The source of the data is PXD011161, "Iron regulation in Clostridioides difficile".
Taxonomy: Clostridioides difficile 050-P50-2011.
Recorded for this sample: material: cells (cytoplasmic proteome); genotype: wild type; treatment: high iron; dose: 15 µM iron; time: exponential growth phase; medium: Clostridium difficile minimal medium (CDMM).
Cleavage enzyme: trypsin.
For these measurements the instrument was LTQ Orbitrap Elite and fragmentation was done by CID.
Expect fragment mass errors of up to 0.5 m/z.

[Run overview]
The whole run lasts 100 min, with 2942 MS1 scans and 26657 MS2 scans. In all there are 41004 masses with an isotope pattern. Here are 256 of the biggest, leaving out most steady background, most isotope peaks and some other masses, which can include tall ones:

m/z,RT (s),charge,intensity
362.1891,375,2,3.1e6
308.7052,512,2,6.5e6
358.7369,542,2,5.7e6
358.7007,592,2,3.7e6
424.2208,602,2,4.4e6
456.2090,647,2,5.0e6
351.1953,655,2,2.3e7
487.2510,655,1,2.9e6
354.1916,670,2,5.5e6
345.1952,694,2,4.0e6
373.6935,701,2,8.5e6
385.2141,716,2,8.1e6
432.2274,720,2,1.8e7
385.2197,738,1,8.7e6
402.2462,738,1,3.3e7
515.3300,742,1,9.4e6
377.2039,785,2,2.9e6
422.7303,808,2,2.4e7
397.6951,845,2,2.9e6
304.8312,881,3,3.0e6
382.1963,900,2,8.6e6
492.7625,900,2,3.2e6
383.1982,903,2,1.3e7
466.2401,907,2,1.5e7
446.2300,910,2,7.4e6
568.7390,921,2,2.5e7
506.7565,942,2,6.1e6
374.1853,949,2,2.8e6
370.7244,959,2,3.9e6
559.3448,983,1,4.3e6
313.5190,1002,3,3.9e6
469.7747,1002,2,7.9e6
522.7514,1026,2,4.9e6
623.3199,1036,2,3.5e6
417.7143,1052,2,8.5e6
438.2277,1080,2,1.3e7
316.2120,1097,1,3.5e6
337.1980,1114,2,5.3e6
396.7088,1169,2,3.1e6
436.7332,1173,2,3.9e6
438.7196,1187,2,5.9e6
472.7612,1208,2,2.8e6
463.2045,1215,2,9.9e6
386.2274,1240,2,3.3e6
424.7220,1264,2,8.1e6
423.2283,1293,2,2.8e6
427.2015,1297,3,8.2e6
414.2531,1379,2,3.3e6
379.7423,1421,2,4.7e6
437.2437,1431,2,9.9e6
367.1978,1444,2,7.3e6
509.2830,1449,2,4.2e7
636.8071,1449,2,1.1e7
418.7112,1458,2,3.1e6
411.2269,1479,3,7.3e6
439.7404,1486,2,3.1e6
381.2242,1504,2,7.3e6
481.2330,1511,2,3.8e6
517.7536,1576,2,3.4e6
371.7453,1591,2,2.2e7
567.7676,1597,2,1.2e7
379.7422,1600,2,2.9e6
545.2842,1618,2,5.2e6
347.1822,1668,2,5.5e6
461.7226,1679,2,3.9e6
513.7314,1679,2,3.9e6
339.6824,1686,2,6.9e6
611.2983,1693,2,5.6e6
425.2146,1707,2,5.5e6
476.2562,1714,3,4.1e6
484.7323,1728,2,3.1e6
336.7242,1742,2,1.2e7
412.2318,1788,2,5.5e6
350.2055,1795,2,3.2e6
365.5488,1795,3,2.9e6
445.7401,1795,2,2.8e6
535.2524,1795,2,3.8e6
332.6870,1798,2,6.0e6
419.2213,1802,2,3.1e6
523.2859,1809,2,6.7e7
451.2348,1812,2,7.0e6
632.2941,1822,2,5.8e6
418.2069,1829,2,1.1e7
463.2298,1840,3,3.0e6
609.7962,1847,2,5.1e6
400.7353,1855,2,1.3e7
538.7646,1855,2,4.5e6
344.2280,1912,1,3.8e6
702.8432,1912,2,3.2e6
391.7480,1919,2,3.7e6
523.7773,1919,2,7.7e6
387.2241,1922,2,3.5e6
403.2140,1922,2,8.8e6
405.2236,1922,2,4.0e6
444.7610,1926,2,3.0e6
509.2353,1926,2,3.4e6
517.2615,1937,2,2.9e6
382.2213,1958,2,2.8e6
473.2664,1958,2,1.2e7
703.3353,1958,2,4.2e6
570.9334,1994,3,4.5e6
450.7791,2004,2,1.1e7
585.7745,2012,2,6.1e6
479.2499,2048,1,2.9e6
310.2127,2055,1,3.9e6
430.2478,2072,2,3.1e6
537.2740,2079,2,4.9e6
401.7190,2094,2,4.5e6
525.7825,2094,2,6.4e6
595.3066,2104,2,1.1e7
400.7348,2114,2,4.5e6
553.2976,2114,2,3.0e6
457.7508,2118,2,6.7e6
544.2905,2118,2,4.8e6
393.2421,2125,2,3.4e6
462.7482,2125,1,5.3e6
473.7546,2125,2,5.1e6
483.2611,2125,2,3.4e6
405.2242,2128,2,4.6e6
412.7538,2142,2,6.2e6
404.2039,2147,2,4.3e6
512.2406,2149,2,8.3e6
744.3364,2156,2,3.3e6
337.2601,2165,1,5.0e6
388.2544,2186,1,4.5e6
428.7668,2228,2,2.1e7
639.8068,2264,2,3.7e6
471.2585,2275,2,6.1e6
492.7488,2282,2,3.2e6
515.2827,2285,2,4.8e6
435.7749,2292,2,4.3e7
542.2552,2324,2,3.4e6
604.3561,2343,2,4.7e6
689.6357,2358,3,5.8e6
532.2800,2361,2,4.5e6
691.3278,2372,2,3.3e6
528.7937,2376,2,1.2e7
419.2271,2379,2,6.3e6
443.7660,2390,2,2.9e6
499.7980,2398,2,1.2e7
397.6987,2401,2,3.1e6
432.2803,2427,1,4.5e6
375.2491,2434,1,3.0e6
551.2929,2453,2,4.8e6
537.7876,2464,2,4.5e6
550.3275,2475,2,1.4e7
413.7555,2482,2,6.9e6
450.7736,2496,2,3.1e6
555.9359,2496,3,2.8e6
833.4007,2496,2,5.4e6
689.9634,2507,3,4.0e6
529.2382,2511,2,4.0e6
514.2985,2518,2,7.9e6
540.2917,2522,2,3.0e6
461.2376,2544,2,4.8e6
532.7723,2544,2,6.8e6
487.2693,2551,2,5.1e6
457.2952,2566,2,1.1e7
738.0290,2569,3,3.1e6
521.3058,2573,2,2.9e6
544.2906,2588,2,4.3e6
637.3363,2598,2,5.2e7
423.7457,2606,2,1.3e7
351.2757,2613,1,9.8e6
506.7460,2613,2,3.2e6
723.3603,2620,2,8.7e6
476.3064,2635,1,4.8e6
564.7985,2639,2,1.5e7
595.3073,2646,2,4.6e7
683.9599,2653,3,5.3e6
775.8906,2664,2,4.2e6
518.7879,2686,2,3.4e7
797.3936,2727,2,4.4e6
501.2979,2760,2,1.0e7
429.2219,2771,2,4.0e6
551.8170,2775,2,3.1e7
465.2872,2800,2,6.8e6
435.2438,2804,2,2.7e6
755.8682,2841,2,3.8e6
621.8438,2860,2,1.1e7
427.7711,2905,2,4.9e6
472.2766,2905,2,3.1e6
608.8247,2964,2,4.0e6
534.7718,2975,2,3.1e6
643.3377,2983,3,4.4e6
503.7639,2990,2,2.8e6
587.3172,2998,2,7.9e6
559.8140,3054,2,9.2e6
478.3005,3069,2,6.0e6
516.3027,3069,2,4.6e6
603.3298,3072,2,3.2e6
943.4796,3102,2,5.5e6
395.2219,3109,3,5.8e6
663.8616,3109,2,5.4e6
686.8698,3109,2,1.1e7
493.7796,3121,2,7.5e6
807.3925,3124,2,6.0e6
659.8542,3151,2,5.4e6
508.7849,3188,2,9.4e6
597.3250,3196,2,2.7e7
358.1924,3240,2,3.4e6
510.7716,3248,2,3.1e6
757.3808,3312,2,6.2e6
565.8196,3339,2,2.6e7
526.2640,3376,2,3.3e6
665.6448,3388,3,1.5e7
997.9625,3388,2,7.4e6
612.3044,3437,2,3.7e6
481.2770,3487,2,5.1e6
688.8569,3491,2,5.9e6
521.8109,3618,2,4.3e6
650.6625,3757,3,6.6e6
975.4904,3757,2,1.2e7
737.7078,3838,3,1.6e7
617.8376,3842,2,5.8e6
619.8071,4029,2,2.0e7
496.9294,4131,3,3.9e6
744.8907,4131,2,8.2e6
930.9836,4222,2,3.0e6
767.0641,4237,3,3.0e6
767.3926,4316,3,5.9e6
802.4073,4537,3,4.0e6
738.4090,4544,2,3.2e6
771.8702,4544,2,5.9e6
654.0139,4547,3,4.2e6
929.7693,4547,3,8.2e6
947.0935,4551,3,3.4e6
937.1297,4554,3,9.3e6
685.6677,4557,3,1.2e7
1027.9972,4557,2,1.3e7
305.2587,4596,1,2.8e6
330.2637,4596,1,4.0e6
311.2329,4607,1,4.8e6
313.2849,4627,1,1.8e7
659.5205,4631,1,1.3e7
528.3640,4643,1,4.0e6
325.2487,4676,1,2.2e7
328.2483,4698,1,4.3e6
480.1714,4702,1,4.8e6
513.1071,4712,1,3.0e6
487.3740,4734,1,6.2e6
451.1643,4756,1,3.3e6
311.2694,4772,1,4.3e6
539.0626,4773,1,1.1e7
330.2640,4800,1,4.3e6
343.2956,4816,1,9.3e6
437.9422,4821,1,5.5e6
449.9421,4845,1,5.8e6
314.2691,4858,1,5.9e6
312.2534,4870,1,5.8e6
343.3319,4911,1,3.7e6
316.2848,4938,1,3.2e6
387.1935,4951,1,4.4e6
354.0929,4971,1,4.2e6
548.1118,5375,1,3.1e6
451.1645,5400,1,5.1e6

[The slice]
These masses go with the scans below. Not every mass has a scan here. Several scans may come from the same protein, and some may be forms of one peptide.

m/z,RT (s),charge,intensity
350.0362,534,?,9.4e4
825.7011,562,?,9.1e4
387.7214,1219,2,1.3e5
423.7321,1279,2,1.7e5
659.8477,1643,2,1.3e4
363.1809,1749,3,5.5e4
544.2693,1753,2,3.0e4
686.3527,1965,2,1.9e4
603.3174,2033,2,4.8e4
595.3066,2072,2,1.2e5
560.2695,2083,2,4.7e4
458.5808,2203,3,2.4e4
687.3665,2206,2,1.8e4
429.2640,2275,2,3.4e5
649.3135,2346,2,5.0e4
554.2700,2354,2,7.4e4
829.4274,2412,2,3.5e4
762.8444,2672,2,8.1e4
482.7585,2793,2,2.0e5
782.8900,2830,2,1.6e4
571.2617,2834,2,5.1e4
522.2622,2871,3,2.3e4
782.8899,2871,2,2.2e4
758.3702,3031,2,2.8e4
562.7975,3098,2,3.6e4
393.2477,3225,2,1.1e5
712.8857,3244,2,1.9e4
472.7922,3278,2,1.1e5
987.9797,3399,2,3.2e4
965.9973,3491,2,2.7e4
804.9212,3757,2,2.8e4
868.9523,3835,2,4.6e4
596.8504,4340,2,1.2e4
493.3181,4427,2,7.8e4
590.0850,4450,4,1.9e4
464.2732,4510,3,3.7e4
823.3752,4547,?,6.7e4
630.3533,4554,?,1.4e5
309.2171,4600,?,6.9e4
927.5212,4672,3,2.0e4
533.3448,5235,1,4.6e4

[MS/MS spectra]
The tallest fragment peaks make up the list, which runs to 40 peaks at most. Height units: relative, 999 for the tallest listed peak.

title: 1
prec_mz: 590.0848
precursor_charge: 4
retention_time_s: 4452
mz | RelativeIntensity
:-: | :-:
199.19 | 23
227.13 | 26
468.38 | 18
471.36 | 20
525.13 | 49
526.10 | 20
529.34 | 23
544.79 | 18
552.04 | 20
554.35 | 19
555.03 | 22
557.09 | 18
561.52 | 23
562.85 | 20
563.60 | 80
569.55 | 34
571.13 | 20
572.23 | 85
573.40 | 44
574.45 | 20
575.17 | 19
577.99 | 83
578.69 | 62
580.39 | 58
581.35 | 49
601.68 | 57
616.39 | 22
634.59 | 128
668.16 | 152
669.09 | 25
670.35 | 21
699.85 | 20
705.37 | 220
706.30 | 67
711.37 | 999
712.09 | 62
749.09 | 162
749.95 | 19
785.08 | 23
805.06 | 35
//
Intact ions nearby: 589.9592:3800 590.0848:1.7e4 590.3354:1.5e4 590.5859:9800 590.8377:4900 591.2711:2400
Peptide call: no peptide assigned

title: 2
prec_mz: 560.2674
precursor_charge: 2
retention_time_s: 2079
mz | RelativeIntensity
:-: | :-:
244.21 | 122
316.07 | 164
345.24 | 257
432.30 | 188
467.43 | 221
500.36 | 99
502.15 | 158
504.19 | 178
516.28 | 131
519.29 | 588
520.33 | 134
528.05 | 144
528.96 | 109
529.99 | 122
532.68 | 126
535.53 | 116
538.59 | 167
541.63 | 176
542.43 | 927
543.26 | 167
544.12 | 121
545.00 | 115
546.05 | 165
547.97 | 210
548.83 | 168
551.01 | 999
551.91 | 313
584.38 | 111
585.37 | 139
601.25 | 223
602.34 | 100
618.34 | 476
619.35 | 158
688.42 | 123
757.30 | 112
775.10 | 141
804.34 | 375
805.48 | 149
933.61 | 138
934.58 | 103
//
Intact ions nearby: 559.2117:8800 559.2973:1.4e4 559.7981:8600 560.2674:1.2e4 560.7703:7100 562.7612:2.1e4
Peptide call: GEEWVSSTPK
P(correct): 99%
From: Glutamate--tRNA ligase (gltX, Q18CD6)
Assignments: 551.01 is parent-H2O^2+ | 519.29 is y5 | 618.34 is y6 | 804.34 is y7 | 345.24 is y3 | 601.25 is b5 | 467.43 is y8^2+ | 432.30 is y4 | 316.07 is b3 | 502.15 is b4 | 619.35 is y6 iso1 | 805.48 is y7 iso1 | 520.33 is y5 iso1 | 688.42 is b6 | 244.21 is y2 | 757.30 is b7-H2O | 602.34 is b5 iso1

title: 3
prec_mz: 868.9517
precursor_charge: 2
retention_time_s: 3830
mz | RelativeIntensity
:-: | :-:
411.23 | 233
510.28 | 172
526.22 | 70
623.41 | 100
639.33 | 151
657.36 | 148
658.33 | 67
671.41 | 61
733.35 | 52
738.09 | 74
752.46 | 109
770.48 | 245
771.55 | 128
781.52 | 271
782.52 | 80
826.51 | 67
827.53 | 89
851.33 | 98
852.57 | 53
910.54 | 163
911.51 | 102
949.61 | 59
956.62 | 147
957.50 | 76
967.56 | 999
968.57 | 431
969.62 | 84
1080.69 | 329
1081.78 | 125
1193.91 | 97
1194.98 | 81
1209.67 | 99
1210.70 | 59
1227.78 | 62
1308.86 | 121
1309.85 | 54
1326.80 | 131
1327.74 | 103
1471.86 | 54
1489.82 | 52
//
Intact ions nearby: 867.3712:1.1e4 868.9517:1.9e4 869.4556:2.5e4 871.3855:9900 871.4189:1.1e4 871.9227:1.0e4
Peptide call: EVADELIGEGTIVYTK
P(correct): 99%
From: S41 family peptidase (KRM00_000827, A0A9P4D9Y7)
Assignments: 967.56 is y9 | 968.57 is y9 iso1 | 1080.69 is y10 | 781.52 is y7 | 770.48 is b7 | 411.23 is y3 | 510.28 is y4 | 910.54 is y8 | 639.33 is b6-H2O | 657.36 is b6 | 956.62 is b9 | 1326.80 is b13 | 771.55 is b7 iso1 | 1081.78 is y10 iso1 | 1308.86 is b13-H2O | 752.46 is b7-H2O | 1327.74 is b13 iso1 | 911.51 is y8 iso1 | 623.41 is y5 | 1209.67 is b12-H2O | 1193.91 is y11 | 827.53 is b8 | 1194.98 is y11 iso1 | 782.52 is y7 iso1 | 957.50 is b9 iso1 | 526.22 is b5-H2O | 658.33 is b6 iso1 | 1227.78 is b12 | 949.61 is y9-H2O | 1210.70 is b12-H2O iso1 | 1309.85 is b13-H2O iso1 | 1471.86 is b14-H2O | 1489.82 is b14

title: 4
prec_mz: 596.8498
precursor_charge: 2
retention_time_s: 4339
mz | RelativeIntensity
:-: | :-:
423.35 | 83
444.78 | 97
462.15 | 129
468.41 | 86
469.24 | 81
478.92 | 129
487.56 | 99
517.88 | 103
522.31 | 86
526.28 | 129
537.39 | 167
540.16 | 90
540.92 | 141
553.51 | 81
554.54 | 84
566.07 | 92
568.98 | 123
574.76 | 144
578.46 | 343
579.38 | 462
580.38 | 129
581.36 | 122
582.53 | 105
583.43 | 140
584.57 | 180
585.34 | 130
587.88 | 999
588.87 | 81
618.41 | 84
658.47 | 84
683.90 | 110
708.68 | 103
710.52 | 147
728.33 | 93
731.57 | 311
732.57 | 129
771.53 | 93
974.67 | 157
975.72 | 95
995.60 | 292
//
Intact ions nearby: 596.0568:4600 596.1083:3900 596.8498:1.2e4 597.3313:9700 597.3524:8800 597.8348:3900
Peptide call: FASGVLTILSGK
P(correct): 90%
From: Collagen-binding adhesin CbpA (cbpA, A0A9X8RI10)
Assignments: 587.88 is parent-H2O^2+ | 731.57 is y7 | 974.67 is y10 | 732.57 is y7 iso1 | 462.15 is b5 | 975.72 is y10 iso1 | 771.53 is b8-H2O | 658.47 is b7-H2O | 618.41 is y6

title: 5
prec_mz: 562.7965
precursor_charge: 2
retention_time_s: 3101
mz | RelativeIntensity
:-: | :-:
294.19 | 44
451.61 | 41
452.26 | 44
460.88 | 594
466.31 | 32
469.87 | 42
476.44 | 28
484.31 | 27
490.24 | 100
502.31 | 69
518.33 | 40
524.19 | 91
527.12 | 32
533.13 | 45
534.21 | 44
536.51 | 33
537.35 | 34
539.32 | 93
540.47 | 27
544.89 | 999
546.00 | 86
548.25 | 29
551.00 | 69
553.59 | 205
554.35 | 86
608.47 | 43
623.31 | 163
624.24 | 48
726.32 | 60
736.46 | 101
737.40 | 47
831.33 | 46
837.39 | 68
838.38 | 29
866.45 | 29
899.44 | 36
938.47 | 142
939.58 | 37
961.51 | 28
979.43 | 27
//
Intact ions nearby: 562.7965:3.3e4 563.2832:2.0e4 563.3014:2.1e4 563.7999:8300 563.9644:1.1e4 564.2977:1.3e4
Peptide call: VSTTLVDDFK
P(correct): 99%
From: Collagen-binding adhesin CbpA (cbpA, A0A9X8RI10)
Assignments: 460.88 is y8-H2O^2+ | 553.59 is parent-H2O^2+ | 623.31 is y5 | 938.47 is y8 | 736.46 is y6 | 524.19 is y4 | 502.31 is b5 | 837.39 is y7 | 624.24 is y5 iso1 | 737.40 is y6 iso1 | 831.33 is b8 | 294.19 is y2 | 469.87 is y8^2+ | 939.58 is y8 iso1 | 838.38 is y7 iso1 | 484.31 is b5-H2O

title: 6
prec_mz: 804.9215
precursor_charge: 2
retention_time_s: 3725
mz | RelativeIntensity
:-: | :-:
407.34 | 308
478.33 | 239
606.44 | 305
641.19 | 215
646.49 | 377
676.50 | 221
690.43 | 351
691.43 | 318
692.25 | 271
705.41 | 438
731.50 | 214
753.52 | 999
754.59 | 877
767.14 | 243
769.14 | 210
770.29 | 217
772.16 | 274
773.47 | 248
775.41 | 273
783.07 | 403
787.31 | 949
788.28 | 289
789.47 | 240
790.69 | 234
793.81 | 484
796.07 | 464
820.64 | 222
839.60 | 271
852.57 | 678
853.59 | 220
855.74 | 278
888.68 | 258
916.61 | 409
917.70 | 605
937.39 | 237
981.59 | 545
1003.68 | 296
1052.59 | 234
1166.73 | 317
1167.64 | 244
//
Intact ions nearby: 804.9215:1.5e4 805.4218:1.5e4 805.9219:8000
Peptide call: TEVLNAEFVQAM[Oxidation]LK
P(correct): 99%
From: Glutamate--tRNA ligase (gltX, Q18CD6)
Assignments: 852.57 is y7 | 981.59 is y8 | 796.07 is parent-H2O^2+ | 705.41 is y6 | 1166.73 is y10 | 407.34 is y3 | 606.44 is y5 | 1003.68 is b9 | 1167.64 is y10 iso1 | 478.33 is y4 | 1052.59 is y9 | 853.59 is y7 iso1

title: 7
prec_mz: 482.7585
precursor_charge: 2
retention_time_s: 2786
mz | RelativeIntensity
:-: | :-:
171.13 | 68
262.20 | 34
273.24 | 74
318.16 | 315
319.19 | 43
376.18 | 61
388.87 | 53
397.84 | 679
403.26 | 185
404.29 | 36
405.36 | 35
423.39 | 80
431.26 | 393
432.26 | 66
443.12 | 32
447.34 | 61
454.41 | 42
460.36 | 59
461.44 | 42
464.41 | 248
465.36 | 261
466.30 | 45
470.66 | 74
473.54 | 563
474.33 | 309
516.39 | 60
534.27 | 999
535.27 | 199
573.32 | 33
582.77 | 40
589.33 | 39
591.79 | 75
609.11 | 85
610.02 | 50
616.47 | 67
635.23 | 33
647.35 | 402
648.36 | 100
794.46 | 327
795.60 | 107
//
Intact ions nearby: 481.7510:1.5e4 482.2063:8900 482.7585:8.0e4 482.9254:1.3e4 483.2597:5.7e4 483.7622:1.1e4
Peptide call: GLFLGTNDK
P(correct): 99%
From: S41 family peptidase (KRM00_000827, A0A9P4D9Y7)
Assignments: 534.27 is y5 | 397.84 is y7^2+ | 473.54 is parent-H2O^2+ | 647.35 is y6 | 431.26 is b4 | 794.46 is y7 | 318.16 is b3 | 535.27 is y5 iso1 | 403.26 is a4 | 795.60 is y7 iso1 | 648.36 is y6 iso1 | 171.13 is b2 | 432.26 is b4 iso1 | 376.18 is y3 | 454.41 is y8^2+ | 589.33 is b6 | 262.20 is y2

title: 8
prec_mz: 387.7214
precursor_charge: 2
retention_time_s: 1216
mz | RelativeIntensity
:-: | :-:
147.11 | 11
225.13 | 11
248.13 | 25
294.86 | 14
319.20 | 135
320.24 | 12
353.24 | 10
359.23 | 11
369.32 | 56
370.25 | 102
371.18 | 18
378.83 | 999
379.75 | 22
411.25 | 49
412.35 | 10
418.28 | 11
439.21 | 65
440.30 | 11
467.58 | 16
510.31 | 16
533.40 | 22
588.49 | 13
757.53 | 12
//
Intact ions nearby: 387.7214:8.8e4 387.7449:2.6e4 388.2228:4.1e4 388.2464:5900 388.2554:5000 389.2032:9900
Peptide call: QLDVATK
P(correct): 99%
From: S41 family peptidase (KRM00_000827, A0A9P4D9Y7)
Assignments: 378.83 is parent-H2O^2+ | 319.20 is y3 | 439.21 is b4-NH3 | 248.13 is y2 | 533.40 is y5 | 147.11 is y1 | 440.30 is b4-NH3 iso1 | 225.13 is b2-NH3

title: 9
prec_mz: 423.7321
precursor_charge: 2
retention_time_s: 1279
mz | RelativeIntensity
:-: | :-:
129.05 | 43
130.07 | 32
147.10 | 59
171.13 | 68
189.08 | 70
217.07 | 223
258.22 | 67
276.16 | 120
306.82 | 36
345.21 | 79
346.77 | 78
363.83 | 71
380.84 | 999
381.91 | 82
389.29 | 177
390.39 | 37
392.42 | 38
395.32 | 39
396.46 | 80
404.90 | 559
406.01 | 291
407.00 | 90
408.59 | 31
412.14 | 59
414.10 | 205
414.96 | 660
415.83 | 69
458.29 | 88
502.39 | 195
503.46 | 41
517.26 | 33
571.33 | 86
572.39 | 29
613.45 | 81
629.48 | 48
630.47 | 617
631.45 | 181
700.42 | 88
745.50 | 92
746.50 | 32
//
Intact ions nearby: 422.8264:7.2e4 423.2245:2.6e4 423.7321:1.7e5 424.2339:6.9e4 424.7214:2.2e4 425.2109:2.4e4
Peptide call: TDQIIEK
P(correct): 99%
From: S41 family peptidase (KRM00_000827, A0A9P4D9Y7)
Assignments: 414.96 is parent-H2O^2+ | 630.47 is y5 | 217.07 is b2 | 502.39 is y4 | 631.45 is y5 iso1 | 389.29 is y3 | 276.16 is y2 | 745.50 is y6 | 458.29 is b4 | 700.42 is b6 | 571.33 is b5 | 613.45 is y5-NH3 | 345.21 is b3 | 189.08 is a2 | 258.22 is y2-H2O | 147.10 is y1 | 503.46 is y4 iso1 | 390.39 is y3 iso1 | 746.50 is y6 iso1 | 572.39 is b5 iso1

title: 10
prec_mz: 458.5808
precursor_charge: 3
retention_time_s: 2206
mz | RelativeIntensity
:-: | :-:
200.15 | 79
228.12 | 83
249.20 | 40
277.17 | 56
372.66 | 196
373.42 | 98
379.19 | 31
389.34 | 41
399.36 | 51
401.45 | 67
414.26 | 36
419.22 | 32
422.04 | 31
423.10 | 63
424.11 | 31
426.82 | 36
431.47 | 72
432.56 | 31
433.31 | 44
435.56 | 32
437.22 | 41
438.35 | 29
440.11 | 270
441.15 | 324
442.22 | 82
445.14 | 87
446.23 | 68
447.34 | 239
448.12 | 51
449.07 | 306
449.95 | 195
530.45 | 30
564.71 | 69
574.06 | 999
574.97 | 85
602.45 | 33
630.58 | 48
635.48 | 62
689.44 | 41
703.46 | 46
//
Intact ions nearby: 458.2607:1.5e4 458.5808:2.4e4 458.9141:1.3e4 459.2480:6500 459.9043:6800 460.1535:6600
Peptide call: NLSKEEVEANIK
P(correct): 95%
From: Glutamate--tRNA ligase (gltX, Q18CD6)
Assignments: 574.06 is y5 or y10^2+ | 445.14 is y4 | 228.12 is b2

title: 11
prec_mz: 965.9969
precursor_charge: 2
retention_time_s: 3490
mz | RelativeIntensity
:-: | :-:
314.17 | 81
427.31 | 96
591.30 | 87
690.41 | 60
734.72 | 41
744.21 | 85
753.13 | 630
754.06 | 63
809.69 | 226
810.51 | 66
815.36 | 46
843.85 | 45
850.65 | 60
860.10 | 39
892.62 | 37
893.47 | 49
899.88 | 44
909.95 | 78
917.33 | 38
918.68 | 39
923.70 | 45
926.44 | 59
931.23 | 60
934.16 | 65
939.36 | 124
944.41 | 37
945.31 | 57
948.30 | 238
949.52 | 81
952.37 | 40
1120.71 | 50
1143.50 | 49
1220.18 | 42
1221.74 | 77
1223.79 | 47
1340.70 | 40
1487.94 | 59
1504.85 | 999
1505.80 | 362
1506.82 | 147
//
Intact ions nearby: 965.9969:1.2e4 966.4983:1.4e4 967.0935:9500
Peptide call: AEIIPADTETSLVVEESK
P(correct): 90%
From: Collagen-binding adhesin CbpA (cbpA, A0A9X8RI10)
Assignments: 1504.85 is y14 | 753.13 is y14^2+ | 1505.80 is y14 iso1 | 809.69 is y15^2+ | 427.31 is b4 | 591.30 is y5 | 744.21 is y14-H2O^2+ | 314.17 is b3 | 1221.74 is y11 | 690.41 is y6 | 1120.71 is y10 | 1223.79 is b12-H2O | 1340.70 is b13

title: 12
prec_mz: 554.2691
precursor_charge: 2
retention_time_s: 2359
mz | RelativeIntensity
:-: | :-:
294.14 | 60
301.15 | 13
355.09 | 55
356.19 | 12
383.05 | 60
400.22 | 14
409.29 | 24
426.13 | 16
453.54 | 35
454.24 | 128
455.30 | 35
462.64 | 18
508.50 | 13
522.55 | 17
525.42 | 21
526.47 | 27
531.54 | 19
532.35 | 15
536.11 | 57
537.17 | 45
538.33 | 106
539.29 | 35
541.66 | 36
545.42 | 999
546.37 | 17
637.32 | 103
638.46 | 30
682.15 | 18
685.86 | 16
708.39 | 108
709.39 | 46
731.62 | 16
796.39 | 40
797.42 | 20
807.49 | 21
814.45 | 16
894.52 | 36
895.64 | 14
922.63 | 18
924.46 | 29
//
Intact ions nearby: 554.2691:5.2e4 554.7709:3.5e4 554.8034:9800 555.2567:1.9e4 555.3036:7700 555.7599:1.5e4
Peptide call: QGDVAVEDFK
P(correct): 99%
From: Glutamate--tRNA ligase (gltX, Q18CD6)
Assignments: 545.42 is parent-H2O^2+ | 454.24 is b5-NH3 | 708.39 is y6 | 538.33 is y4 | 637.32 is y5 | 294.14 is y2 | 383.05 is b4-NH3 | 709.39 is y6 iso1 | 796.39 is b8-H2O | 455.30 is b5-NH3 iso1 | 539.29 is y4 iso1 | 638.46 is y5 iso1 | 409.29 is y3 | 807.49 is y7

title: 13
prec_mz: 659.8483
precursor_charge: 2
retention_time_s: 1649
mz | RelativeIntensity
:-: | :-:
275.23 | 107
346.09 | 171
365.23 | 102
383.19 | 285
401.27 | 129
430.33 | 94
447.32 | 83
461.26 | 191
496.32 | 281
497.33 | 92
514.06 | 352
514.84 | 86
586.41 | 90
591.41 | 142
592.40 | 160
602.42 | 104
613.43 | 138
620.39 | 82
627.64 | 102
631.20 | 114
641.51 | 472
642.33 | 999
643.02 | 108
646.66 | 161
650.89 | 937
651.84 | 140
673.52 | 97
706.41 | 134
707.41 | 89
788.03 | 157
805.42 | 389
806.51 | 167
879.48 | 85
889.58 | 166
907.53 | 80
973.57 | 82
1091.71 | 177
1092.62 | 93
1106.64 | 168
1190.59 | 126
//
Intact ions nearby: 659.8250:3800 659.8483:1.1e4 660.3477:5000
Peptide call: KVSDTDLVN[Deamidated]GAAK
P(correct): 99%
From: S41 family peptidase (KRM00_000827, A0A9P4D9Y7)
Assignments: 650.89 is parent-H2O^2+ | 461.26 is y5 | 1091.71 is y11 | 346.09 is y4 | 889.58 is y9 | 1190.59 is y12 | 673.52 is y7 | 430.33 is b4 | 1092.62 is y11 iso1 | 973.57 is b9

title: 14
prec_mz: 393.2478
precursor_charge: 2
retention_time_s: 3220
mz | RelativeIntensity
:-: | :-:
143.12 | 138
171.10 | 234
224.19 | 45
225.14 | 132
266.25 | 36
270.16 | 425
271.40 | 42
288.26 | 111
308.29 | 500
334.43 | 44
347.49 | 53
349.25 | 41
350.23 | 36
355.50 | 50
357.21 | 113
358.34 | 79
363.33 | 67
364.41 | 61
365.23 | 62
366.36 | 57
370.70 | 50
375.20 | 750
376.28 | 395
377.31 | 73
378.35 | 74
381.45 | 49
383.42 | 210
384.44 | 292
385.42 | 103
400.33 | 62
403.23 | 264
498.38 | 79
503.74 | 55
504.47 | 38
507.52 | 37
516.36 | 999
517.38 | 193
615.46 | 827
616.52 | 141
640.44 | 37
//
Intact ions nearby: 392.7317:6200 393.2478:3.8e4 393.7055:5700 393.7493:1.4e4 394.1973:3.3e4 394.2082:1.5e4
Peptide call: GLVIDLR
P(correct): 99%
From: S41 family peptidase (KRM00_000827, A0A9P4D9Y7)
Assignments: 516.36 is y4 | 615.46 is y5 | 308.29 is y5^2+ | 270.16 is b3 | 384.44 is parent-H2O^2+ | 403.23 is y3 | 171.10 is b2 | 383.42 is b4 | 517.38 is y4 iso1 | 616.52 is y5 iso1 | 143.12 is a2 | 288.26 is y2

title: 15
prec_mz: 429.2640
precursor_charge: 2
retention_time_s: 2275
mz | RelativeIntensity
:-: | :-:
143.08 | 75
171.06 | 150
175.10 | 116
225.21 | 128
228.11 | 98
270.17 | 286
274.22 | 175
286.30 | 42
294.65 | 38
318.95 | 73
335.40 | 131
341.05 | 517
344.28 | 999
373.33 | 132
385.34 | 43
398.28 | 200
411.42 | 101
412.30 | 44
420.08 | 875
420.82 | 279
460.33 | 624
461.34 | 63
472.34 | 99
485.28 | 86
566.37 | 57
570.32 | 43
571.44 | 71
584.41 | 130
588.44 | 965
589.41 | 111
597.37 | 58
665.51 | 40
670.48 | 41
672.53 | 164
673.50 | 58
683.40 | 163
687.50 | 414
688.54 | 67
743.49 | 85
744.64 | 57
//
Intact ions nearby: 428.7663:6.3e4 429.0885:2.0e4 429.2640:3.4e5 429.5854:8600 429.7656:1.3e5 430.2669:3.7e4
Peptide call: GLVQSVVR
P(correct): 99%
From: S41 family peptidase (KRM00_000827, A0A9P4D9Y7)
Assignments: 344.28 is y6^2+ | 588.44 is y5 | 420.08 is parent-H2O^2+ | 460.33 is y4 | 687.50 is y6 | 270.17 is b3 | 398.28 is b4 | 274.22 is y2 | 683.40 is b7 | 171.06 is b2 | 373.33 is y3 | 335.40 is y6-H2O^2+ | 584.41 is b6 | 175.10 is y1 | 589.41 is y5 iso1 | 485.28 is b5 | 143.08 is a2 | 571.44 is y5-NH3 | 688.54 is y6 iso1 | 461.34 is y4 iso1 | 566.37 is b6-H2O | 570.32 is y5-H2O | 670.48 is y6-NH3 | 665.51 is b7-H2O | 294.65 is y5^2+

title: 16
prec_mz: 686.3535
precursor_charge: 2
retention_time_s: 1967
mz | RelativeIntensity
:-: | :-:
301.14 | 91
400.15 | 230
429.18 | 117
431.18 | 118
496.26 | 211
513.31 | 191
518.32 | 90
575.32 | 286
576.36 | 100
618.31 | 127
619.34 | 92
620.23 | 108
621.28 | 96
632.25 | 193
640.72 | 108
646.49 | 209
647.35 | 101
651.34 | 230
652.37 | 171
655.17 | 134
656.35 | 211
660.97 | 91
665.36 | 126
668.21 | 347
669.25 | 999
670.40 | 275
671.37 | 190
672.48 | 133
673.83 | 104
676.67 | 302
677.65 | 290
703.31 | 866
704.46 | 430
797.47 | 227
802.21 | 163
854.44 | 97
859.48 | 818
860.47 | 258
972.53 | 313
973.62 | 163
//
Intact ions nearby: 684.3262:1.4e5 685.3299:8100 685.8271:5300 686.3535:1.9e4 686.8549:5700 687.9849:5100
Peptide call: DGQVIGVGAGQQSR
P(correct): 99%
From: 5-aminoimidazole-4-carboxamide ribonucleotide transformylase (purH_3, A0A381I7P8)
Assignments: 669.25 is b7 | 703.31 is y7 | 859.48 is y9 | 704.46 is y7 iso1 | 972.53 is y10 | 575.32 is y5 | 670.40 is b7 iso1 | 860.47 is y9 iso1 | 400.15 is b4 | 651.34 is b7-H2O | 797.47 is b9 | 496.26 is b5-NH3 | 646.49 is y6 | 513.31 is b5 | 973.62 is y10 iso1 | 647.35 is y6 iso1 | 576.36 is y5 iso1 | 854.44 is b10 | 301.14 is b3 | 518.32 is y4

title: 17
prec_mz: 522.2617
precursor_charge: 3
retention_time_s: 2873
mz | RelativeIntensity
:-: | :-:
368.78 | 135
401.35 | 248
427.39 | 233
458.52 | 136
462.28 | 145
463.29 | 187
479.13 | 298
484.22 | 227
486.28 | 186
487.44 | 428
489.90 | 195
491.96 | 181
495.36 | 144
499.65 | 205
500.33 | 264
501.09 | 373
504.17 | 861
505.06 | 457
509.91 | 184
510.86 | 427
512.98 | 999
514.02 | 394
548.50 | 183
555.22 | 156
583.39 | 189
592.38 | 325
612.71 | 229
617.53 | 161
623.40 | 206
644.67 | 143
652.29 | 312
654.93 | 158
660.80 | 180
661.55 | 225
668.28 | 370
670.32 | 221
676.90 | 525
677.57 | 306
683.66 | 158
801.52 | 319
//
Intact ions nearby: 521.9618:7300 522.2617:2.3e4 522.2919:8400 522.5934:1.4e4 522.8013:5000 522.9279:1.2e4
Peptide call: LVEGAIENM[Oxidation]LNAM[Oxidation]K
P(correct): 99%
From: Glutamate--tRNA ligase (gltX, Q18CD6)
Assignments: 676.90 is y12^2+ | 487.44 is b9^2+ | 592.38 is y5 | 479.13 is y4 | 427.39 is y7^2+ | 612.71 is y11^2+ | 583.39 is b6 | 548.50 is y9^2+ | 491.96 is y8^2+ | 462.28 is y4-NH3

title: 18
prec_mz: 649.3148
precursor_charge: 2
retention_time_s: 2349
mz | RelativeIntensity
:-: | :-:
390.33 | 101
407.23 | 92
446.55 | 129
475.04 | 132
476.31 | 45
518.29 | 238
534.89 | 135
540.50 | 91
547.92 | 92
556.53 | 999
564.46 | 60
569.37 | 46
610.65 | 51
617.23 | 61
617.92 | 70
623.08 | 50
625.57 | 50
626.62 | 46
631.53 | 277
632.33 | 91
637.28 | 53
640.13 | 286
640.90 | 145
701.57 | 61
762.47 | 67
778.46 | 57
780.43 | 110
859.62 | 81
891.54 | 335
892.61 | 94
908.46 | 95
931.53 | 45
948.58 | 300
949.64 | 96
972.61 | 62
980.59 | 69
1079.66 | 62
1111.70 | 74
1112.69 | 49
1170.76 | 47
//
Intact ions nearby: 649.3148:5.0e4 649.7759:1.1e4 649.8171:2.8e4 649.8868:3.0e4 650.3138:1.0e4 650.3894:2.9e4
Peptide call: GEYGPYIQSQR
P(correct): 98%
From: Glutamate--tRNA ligase (gltX, Q18CD6)
Assignments: 556.53 is y9^2+ | 891.54 is y7 | 948.58 is y8 | 640.13 is parent-H2O^2+ | 631.53 is y5 | 518.29 is y4 | 475.04 is y8^2+ | 446.55 is y7^2+ | 780.43 is b7 | 390.33 is y3 | 949.64 is y8 iso1 | 908.46 is b8 | 892.61 is y7 iso1 | 407.23 is b4 | 632.33 is y5 iso1 | 1111.70 is y9 | 762.47 is b7-H2O | 1112.69 is y9 iso1 | 931.53 is y8-NH3 | 476.31 is a5

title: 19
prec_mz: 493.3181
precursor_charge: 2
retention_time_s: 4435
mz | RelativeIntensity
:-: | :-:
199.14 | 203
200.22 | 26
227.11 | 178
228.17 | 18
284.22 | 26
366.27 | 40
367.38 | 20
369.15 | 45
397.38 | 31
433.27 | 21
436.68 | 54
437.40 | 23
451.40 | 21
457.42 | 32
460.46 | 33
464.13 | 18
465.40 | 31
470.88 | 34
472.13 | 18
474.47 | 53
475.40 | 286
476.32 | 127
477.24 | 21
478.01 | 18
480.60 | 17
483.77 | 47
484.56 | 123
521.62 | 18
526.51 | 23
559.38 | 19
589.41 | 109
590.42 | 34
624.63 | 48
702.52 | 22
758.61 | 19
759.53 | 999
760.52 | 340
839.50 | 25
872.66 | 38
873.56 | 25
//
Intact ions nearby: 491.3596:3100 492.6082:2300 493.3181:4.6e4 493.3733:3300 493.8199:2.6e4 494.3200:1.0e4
Peptide call: LLGLESIIK
P(correct): 99%
From: S41 family peptidase (KRM00_000827, A0A9P4D9Y7)
Assignments: 759.53 is y7 | 760.52 is y7 iso1 | 199.14 is a2 | 227.11 is b2 | 484.56 is parent-H2O^2+ | 589.41 is y5 | 872.66 is y8 | 590.42 is y5 iso1 | 460.46 is y4 | 397.38 is b4 | 284.22 is b3 | 873.56 is y8 iso1 | 839.50 is b8 | 526.51 is b5 | 702.52 is y6

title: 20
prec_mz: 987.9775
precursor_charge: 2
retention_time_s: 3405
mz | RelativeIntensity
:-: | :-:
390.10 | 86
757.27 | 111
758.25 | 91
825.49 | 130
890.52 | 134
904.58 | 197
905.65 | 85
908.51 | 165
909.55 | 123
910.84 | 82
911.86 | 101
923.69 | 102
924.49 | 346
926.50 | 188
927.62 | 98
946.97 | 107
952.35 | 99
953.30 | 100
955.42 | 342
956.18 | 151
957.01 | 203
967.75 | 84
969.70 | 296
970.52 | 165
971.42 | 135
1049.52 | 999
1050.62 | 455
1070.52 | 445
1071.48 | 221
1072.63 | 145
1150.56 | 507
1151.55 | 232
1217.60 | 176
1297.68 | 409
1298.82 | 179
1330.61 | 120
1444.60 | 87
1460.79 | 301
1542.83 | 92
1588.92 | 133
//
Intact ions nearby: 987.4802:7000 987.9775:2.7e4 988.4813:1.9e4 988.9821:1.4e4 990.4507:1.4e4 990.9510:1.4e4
Peptide call: LTTAQYFTPNGDYINEK
P(correct): 90%
From: S41 family peptidase (KRM00_000827, A0A9P4D9Y7)
Assignments: 1049.52 is y9 | 1150.56 is y10 | 1050.62 is y9 iso1 | 1297.68 is y11 | 1460.79 is y12 | 1151.55 is y10 iso1 | 926.50 is b8 | 1298.82 is y11 iso1 | 908.51 is b8-H2O | 1588.92 is y13 | 825.49 is b7 | 909.55 is b8-H2O iso1 | 952.35 is y8 | 927.62 is b8 iso1

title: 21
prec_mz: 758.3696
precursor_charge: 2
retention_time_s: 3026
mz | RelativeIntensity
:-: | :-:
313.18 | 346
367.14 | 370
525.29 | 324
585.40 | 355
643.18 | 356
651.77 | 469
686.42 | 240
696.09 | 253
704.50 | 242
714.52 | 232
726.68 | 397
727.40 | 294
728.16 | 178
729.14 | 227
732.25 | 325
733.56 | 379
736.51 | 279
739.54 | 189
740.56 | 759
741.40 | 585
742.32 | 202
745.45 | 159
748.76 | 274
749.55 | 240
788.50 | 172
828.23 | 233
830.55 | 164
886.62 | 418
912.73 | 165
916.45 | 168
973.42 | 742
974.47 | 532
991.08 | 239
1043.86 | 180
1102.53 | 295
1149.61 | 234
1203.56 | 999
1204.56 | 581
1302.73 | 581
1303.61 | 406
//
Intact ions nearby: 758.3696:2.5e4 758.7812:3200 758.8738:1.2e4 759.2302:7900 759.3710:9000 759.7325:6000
Peptide call: NVVTEGETTFAYGK
P(correct): 99%
From: Xanthine dehydrogenase subunit XdhD,molybdopterin-binding (XdhD, A0AB74R0K9)
Assignments: 1203.56 is y11 | 973.42 is y9 | 1204.56 is y11 iso1 | 1302.73 is y12 | 974.47 is y9 iso1 | 651.77 is y12^2+ | 1303.61 is y12 iso1 | 367.14 is y3 | 585.40 is y5 | 313.18 is b3 | 525.29 is b5-H2O | 1102.53 is y10 | 686.42 is y6 | 1149.61 is b11 | 729.14 is b7 | 916.45 is y8 | 830.55 is b8

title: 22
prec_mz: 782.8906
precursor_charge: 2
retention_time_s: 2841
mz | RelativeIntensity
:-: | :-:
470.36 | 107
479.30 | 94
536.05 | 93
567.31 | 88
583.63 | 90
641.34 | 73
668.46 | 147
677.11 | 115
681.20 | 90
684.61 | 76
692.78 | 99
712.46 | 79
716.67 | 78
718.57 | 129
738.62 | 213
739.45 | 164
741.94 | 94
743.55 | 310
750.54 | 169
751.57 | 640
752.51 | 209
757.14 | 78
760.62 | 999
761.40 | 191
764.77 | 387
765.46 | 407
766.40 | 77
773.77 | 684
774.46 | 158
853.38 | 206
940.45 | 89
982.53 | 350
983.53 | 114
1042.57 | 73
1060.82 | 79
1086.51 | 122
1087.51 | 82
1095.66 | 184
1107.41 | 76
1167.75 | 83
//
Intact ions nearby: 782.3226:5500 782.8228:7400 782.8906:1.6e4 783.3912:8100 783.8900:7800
Peptide call: LVEGAIENM[Oxidation]LNAM[Oxidation]K
P(correct): 90%
From: Glutamate--tRNA ligase (gltX, Q18CD6)
Assignments: 773.77 is parent-H2O^2+ | 982.53 is y8 | 853.38 is y7 | 1095.66 is y9 | 739.45 is y6 | 1086.51 is b10 | 677.11 is y12^2+ | 983.53 is y8 iso1 | 470.36 is b5 | 479.30 is y4 | 1087.51 is b10 iso1 | 712.46 is b7 | 684.61 is a7

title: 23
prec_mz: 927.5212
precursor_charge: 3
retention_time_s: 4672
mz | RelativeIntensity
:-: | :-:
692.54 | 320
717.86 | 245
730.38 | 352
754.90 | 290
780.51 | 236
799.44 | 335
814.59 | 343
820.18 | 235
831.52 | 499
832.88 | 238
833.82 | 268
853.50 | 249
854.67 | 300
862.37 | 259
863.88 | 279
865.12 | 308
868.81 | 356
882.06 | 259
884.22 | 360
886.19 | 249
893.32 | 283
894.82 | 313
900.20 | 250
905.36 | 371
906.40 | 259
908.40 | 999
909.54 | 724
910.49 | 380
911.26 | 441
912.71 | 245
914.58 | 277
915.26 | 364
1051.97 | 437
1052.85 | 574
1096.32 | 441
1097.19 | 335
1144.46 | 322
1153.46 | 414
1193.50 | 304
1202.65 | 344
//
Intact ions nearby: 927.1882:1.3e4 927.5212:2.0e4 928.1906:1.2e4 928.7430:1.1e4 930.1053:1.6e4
Peptide call: LGLPIVVLTNGESASAAEILTAAIVDNK via the M+1 peak
P(correct): 60%
Alternatives: something unlisted (prob. 40%)
From: S41 family peptidase (KRM00_000827, A0A9P4D9Y7), if the peptide is right
Assignments: 831.52 is y8 | 1153.46 is b24^2+ | 730.38 is y7 | 1202.65 is b25^2+ | 692.54 is b7 | 862.37 is b18^2+

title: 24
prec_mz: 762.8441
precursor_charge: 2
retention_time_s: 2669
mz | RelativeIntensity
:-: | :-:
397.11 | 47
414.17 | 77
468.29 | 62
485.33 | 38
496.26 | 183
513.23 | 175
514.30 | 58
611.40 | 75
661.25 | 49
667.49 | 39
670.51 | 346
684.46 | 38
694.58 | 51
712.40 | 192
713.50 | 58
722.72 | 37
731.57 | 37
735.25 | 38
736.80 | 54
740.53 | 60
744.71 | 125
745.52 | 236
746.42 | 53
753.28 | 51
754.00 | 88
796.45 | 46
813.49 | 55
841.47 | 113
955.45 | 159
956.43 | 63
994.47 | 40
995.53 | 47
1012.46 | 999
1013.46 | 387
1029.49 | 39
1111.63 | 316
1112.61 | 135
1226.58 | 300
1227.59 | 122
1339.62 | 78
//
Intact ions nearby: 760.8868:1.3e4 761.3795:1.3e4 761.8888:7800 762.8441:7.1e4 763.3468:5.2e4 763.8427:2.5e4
Peptide call: ANLDVGNETDDFSK
P(correct): 99%
From: Membrane associated protein (SAMEA1402366_01739, A0AB74R317)
Assignments: 1012.46 is y9 | 1013.46 is y9 iso1 | 670.51 is y12^2+ | 1111.63 is y10 | 1226.58 is y11 | 712.40 is y6 | 496.26 is y4 or b5-NH3 | 513.23 is b5 | 955.45 is y8 | 1112.61 is y10 iso1 | 1227.59 is y11 iso1 | 841.47 is y7 | 754.00 is parent-H2O^2+ | 1339.62 is y12 | 414.17 is b4 | 611.40 is y5 | 956.43 is y8 iso1 | 713.50 is y6 iso1 | 514.30 is b5 iso1 | 813.49 is b8 | 397.11 is b4-NH3 | 995.53 is y9-NH3 | 796.45 is b8-NH3 | 994.47 is y9-H2O | 1029.49 is b10 | 667.49 is b7-NH3 | 684.46 is b7 | 485.33 is a5

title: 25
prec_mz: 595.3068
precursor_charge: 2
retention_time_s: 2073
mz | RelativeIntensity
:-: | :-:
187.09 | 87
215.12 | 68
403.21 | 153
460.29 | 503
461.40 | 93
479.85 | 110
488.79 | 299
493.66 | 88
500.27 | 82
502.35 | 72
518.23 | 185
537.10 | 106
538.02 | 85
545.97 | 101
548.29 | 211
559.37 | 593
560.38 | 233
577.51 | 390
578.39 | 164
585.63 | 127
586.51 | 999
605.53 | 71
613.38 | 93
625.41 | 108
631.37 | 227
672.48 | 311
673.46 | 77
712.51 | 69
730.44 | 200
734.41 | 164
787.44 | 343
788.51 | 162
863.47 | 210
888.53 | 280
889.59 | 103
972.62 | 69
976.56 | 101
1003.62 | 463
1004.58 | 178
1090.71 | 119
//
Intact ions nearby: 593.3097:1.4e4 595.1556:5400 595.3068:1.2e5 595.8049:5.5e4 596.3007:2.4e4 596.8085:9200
Peptide call: VSDTDLVNGAAK
P(correct): 99%
From: S41 family peptidase (KRM00_000827, A0A9P4D9Y7)
Assignments: 586.51 is parent-H2O^2+ | 559.37 is y6 | 460.29 is y5 | 1003.62 is y10 | 787.44 is y8 | 672.48 is y7 | 888.53 is y9 | 560.38 is y6 iso1 | 631.37 is b6 | 730.44 is b7 | 518.23 is b5 | 1004.58 is y10 iso1 | 788.51 is y8 iso1 | 403.21 is b4 | 1090.71 is y11 | 889.59 is y9 iso1 | 545.97 is y11^2+ | 461.40 is y5 iso1 | 613.38 is b6-H2O | 187.09 is b2 | 500.27 is b5-H2O | 673.46 is y7 iso1 | 502.35 is y10^2+ | 712.51 is b7-H2O | 972.62 is b10

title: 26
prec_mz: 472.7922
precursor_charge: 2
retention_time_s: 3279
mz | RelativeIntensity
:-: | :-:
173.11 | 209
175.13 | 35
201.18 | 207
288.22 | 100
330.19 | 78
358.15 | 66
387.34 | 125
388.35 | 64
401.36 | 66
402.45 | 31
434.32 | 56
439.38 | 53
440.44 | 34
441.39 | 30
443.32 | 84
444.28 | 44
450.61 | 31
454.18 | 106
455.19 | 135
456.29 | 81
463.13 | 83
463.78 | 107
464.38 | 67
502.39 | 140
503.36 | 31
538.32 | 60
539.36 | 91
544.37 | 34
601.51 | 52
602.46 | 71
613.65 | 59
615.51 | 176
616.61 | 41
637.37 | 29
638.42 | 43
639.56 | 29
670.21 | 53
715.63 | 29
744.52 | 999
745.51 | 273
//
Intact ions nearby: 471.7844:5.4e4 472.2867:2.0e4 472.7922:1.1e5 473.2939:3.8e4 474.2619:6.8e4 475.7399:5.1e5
Peptide call: TVELTILR
P(correct): 99%
From: S41 family peptidase (KRM00_000827, A0A9P4D9Y7)
Assignments: 744.52 is y6 | 745.51 is y6 iso1 | 173.11 is a2 | 201.18 is b2 | 615.51 is y5 | 502.39 is y4 | 463.78 is parent-H2O^2+ | 288.22 is y2 | 443.32 is b4 | 330.19 is b3 | 401.36 is y3 | 616.61 is y5 iso1 | 175.13 is y1 | 544.37 is b5 | 503.36 is y4 iso1

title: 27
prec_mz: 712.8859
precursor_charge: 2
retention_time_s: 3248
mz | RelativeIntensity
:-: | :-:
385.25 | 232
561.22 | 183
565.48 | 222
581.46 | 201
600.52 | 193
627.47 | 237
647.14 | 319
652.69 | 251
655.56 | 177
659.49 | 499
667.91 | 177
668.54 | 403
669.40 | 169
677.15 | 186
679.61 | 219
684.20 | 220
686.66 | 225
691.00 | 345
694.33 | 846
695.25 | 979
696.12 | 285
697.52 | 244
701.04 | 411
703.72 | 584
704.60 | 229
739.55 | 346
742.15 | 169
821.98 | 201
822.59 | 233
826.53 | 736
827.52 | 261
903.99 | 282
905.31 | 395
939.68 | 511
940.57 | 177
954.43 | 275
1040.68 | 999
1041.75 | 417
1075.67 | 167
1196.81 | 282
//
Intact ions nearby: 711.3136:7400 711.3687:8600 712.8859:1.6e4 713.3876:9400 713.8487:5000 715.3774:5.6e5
Peptide call: VEGVTLSSSFVTAK
P(correct): 99%
From: Membrane associated protein (SAMEA1402366_01739, A0AB74R317)
Assignments: 1040.68 is y10 | 826.53 is y8 | 703.72 is parent-H2O^2+ | 939.68 is y9 | 1041.75 is y10 iso1 | 739.55 is y7 | 1196.81 is y12 | 827.52 is y8 iso1 | 652.69 is y6 | 385.25 is b4 | 565.48 is y5 | 581.46 is b6-H2O | 940.57 is y9 iso1

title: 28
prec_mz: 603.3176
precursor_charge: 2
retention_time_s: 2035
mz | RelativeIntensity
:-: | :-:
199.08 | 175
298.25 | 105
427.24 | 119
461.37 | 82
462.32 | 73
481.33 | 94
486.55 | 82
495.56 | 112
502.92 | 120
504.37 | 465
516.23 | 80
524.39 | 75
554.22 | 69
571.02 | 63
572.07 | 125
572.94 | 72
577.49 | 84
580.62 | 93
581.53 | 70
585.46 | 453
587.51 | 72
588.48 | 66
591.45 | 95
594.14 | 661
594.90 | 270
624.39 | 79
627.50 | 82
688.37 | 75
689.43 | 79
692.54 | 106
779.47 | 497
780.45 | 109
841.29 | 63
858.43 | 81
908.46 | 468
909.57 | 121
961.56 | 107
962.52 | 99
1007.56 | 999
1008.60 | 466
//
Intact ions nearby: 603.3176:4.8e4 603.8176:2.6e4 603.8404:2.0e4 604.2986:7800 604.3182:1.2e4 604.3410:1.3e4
Peptide call: VVVESTEDLSK
P(correct): 99%
From: Membrane associated protein (SAMEA1402366_01739, A0AB74R317)
Assignments: 1007.56 is y9 | 594.14 is parent-H2O^2+ | 779.47 is y7 | 908.46 is y8 | 1008.60 is y9 iso1 | 504.37 is y9^2+ | 199.08 is b2 | 909.57 is y8 iso1 | 427.24 is b4 | 780.45 is y7 iso1 | 692.54 is y6 | 298.25 is b3 | 591.45 is y5 | 587.51 is a6 | 554.22 is y10^2+ | 841.29 is b8-H2O

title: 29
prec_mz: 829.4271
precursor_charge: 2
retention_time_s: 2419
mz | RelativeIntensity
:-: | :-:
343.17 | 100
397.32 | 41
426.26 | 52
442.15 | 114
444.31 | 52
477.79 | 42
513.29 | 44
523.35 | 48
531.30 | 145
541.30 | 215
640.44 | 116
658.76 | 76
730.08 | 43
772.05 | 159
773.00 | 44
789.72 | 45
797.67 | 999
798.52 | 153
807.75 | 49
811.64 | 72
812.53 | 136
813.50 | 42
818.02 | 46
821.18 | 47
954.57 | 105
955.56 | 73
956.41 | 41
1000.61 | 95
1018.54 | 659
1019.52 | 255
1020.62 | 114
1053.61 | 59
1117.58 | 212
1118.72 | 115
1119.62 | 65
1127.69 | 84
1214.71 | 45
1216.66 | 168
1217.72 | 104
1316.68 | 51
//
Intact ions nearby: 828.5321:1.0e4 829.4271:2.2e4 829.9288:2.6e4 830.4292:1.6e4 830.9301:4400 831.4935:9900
Peptide call: DGGLVVVPM[Oxidation]KDSPAEK
P(correct): 90%
From: S41 family peptidase (KRM00_000827, A0A9P4D9Y7)
Assignments: 1018.54 is y9 | 1019.52 is y9 iso1 | 541.30 is b6 | 1117.58 is y10 | 1216.66 is y11 | 772.05 is y15^2+ | 531.30 is y5 | 640.44 is b7 | 1118.72 is y10 iso1 | 442.15 is b5 | 1217.72 is y11 iso1 | 343.17 is b4 | 1127.69 is b11 | 444.31 is y4 | 426.26 is y4-H2O | 523.35 is b6-H2O | 1214.71 is b12

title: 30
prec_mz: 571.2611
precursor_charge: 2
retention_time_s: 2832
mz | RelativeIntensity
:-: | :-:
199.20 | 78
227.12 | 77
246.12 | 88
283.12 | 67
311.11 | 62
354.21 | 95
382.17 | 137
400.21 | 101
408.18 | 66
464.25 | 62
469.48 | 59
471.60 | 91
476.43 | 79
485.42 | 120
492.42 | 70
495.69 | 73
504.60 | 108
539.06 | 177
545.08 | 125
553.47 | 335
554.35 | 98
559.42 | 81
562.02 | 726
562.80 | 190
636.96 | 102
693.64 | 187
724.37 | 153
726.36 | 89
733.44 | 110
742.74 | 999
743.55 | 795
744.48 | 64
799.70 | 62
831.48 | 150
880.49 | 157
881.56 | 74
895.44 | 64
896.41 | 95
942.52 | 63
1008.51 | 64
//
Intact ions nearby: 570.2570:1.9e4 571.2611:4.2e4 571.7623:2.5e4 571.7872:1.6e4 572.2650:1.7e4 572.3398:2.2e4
Peptide call: unidentified

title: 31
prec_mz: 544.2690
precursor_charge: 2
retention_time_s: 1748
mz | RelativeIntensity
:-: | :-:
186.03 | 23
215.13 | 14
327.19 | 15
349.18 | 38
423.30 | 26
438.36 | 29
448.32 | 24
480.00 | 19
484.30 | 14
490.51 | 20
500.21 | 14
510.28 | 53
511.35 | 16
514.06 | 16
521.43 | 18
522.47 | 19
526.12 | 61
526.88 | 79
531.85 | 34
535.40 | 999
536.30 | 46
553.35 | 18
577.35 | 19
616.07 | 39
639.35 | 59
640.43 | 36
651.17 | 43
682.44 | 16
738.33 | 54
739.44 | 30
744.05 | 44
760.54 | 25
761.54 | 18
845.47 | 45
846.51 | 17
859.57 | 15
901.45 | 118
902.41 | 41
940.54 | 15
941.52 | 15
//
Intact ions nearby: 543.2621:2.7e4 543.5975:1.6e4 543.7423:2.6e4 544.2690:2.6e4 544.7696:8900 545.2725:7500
Peptide call: ELYEDYKK
P(correct): 90%
From: S41 family peptidase (KRM00_000827, A0A9P4D9Y7)
Assignments: 845.47 is y6 | 438.36 is y3 | 423.30 is y6^2+ | 846.51 is y6 iso1

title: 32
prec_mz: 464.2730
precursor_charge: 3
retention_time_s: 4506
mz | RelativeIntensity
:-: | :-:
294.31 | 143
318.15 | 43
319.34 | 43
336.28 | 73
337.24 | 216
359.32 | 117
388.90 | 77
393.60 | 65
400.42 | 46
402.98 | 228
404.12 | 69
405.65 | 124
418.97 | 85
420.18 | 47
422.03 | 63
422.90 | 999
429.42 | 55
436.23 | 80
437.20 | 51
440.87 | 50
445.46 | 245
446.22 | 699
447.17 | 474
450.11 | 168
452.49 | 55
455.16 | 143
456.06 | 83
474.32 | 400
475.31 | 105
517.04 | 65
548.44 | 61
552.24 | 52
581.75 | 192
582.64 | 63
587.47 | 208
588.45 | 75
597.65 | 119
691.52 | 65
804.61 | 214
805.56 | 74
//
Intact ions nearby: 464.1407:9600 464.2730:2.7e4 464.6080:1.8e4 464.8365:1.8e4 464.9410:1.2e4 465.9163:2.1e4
Peptide call: LEHIPTLIDALR
P(correct): 99%
From: Glutamate--tRNA ligase (gltX, Q18CD6)
Assignments: 474.32 is y4 | 402.98 is b7^2+ | 337.24 is b6-H2O^2+ | 804.61 is b7 | 587.47 is y5 | 450.11 is y8^2+ | 294.31 is y5^2+ | 359.32 is y3 | 588.45 is y5 iso1 | 805.56 is b7 iso1 | 691.52 is b6 | 517.04 is b9^2+

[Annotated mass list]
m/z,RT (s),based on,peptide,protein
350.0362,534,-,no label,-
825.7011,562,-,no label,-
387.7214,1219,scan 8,QLDVATK,S41 family peptidase (A0A9P4D9Y7)
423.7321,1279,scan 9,TDQIIEK,S41 family peptidase (A0A9P4D9Y7)
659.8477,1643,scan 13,KVSDTDLVN[Deamidated]GAAK,S41 family peptidase (A0A9P4D9Y7)
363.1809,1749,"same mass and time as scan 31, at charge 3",ELYEDYKK,S41 family peptidase (A0A9P4D9Y7)
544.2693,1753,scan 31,ELYEDYKK,S41 family peptidase (A0A9P4D9Y7)
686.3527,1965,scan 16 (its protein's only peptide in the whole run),DGQVIGVGAGQQSR,5-aminoimidazole-4-carboxamide ribonucleotide transformylase (A0A381I7P8) (rests on one peptide)
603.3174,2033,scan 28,VVVESTEDLSK,Membrane associated protein (A0AB74R317)
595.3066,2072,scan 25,VSDTDLVNGAAK,S41 family peptidase (A0A9P4D9Y7)
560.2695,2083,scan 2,GEEWVSSTPK,gltX
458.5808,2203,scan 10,NLSKEEVEANIK,gltX
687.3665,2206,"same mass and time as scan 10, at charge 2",NLSKEEVEANIK,gltX
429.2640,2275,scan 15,GLVQSVVR,S41 family peptidase (A0A9P4D9Y7)
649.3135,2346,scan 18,GEYGPYIQSQR,gltX
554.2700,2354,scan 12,QGDVAVEDFK,gltX
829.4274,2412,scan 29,DGGLVVVPM[Oxidation]KDSPAEK,S41 family peptidase (A0A9P4D9Y7)
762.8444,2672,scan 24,ANLDVGNETDDFSK,Membrane associated protein (A0AB74R317)
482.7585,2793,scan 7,GLFLGTNDK,S41 family peptidase (A0A9P4D9Y7)
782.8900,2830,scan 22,LVEGAIENM[Oxidation]LNAM[Oxidation]K,gltX
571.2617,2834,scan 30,no label,-
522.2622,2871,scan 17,LVEGAIENM[Oxidation]LNAM[Oxidation]K,gltX
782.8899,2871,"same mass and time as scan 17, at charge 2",LVEGAIENM[Oxidation]LNAM[Oxidation]K,gltX
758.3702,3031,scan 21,NVVTEGETTFAYGK,XdhD
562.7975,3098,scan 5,VSTTLVDDFK,cbpA
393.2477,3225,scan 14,GLVIDLR,S41 family peptidase (A0A9P4D9Y7)
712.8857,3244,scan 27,VEGVTLSSSFVTAK,Membrane associated protein (A0AB74R317)
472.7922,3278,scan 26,TVELTILR,S41 family peptidase (A0A9P4D9Y7)
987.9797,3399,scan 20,LTTAQYFTPNGDYINEK,S41 family peptidase (A0A9P4D9Y7)
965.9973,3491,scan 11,AEIIPADTETSLVVEESK,cbpA
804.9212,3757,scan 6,TEVLNAEFVQAM[Oxidation]LK,gltX
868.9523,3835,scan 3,EVADELIGEGTIVYTK,S41 family peptidase (A0A9P4D9Y7)
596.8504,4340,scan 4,FASGVLTILSGK,cbpA
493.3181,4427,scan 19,LLGLESIIK,S41 family peptidase (A0A9P4D9Y7)
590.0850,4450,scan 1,no label,-
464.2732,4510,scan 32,LEHIPTLIDALR,gltX
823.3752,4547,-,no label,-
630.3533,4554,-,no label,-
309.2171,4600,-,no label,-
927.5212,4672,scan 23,LGLPIVVLTNGESASAAEILTAAIVDNK via the M+1 peak (uncertain),"S41 family peptidase (A0A9P4D9Y7), if the peptide is right"
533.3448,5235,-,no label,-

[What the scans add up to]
- Scans 2, 6, 10, 12, 17, 18, 22 and 32: 7 peptides of Glutamate--tRNA ligase (gltX, Q18CD6). These scans cover residues 49-62, 84-94, 143-154, 221-230, 263-272, 409-420 and 426-439 of its 493 residues.
- Scans 3, 7, 8, 9, 13, 14, 15, 19, 20, 25, 26, 29 and 31: 13 peptides of S41 family peptidase (KRM00_000827, A0A9P4D9Y7). These scans cover residues 41-48, 52-60, 66-87, 120-135, 171-178, 189-195, 236-242, 254-269, 325-332, 341-357 and 371-377 of its 385 residues. Scan 23 may belong here too.
- Scans 4, 5 and 11: 3 peptides of Collagen-binding adhesin CbpA (cbpA, A0A9X8RI10). These scans cover residues 180-191, 537-546 and 732-749 of its 1232 residues.
- Scans 24, 27 and 28: 3 peptides of Membrane associated protein (SAMEA1402366_01739, A0AB74R317). These scans cover residues 173-186, 200-213 and 338-348 of its 393 residues.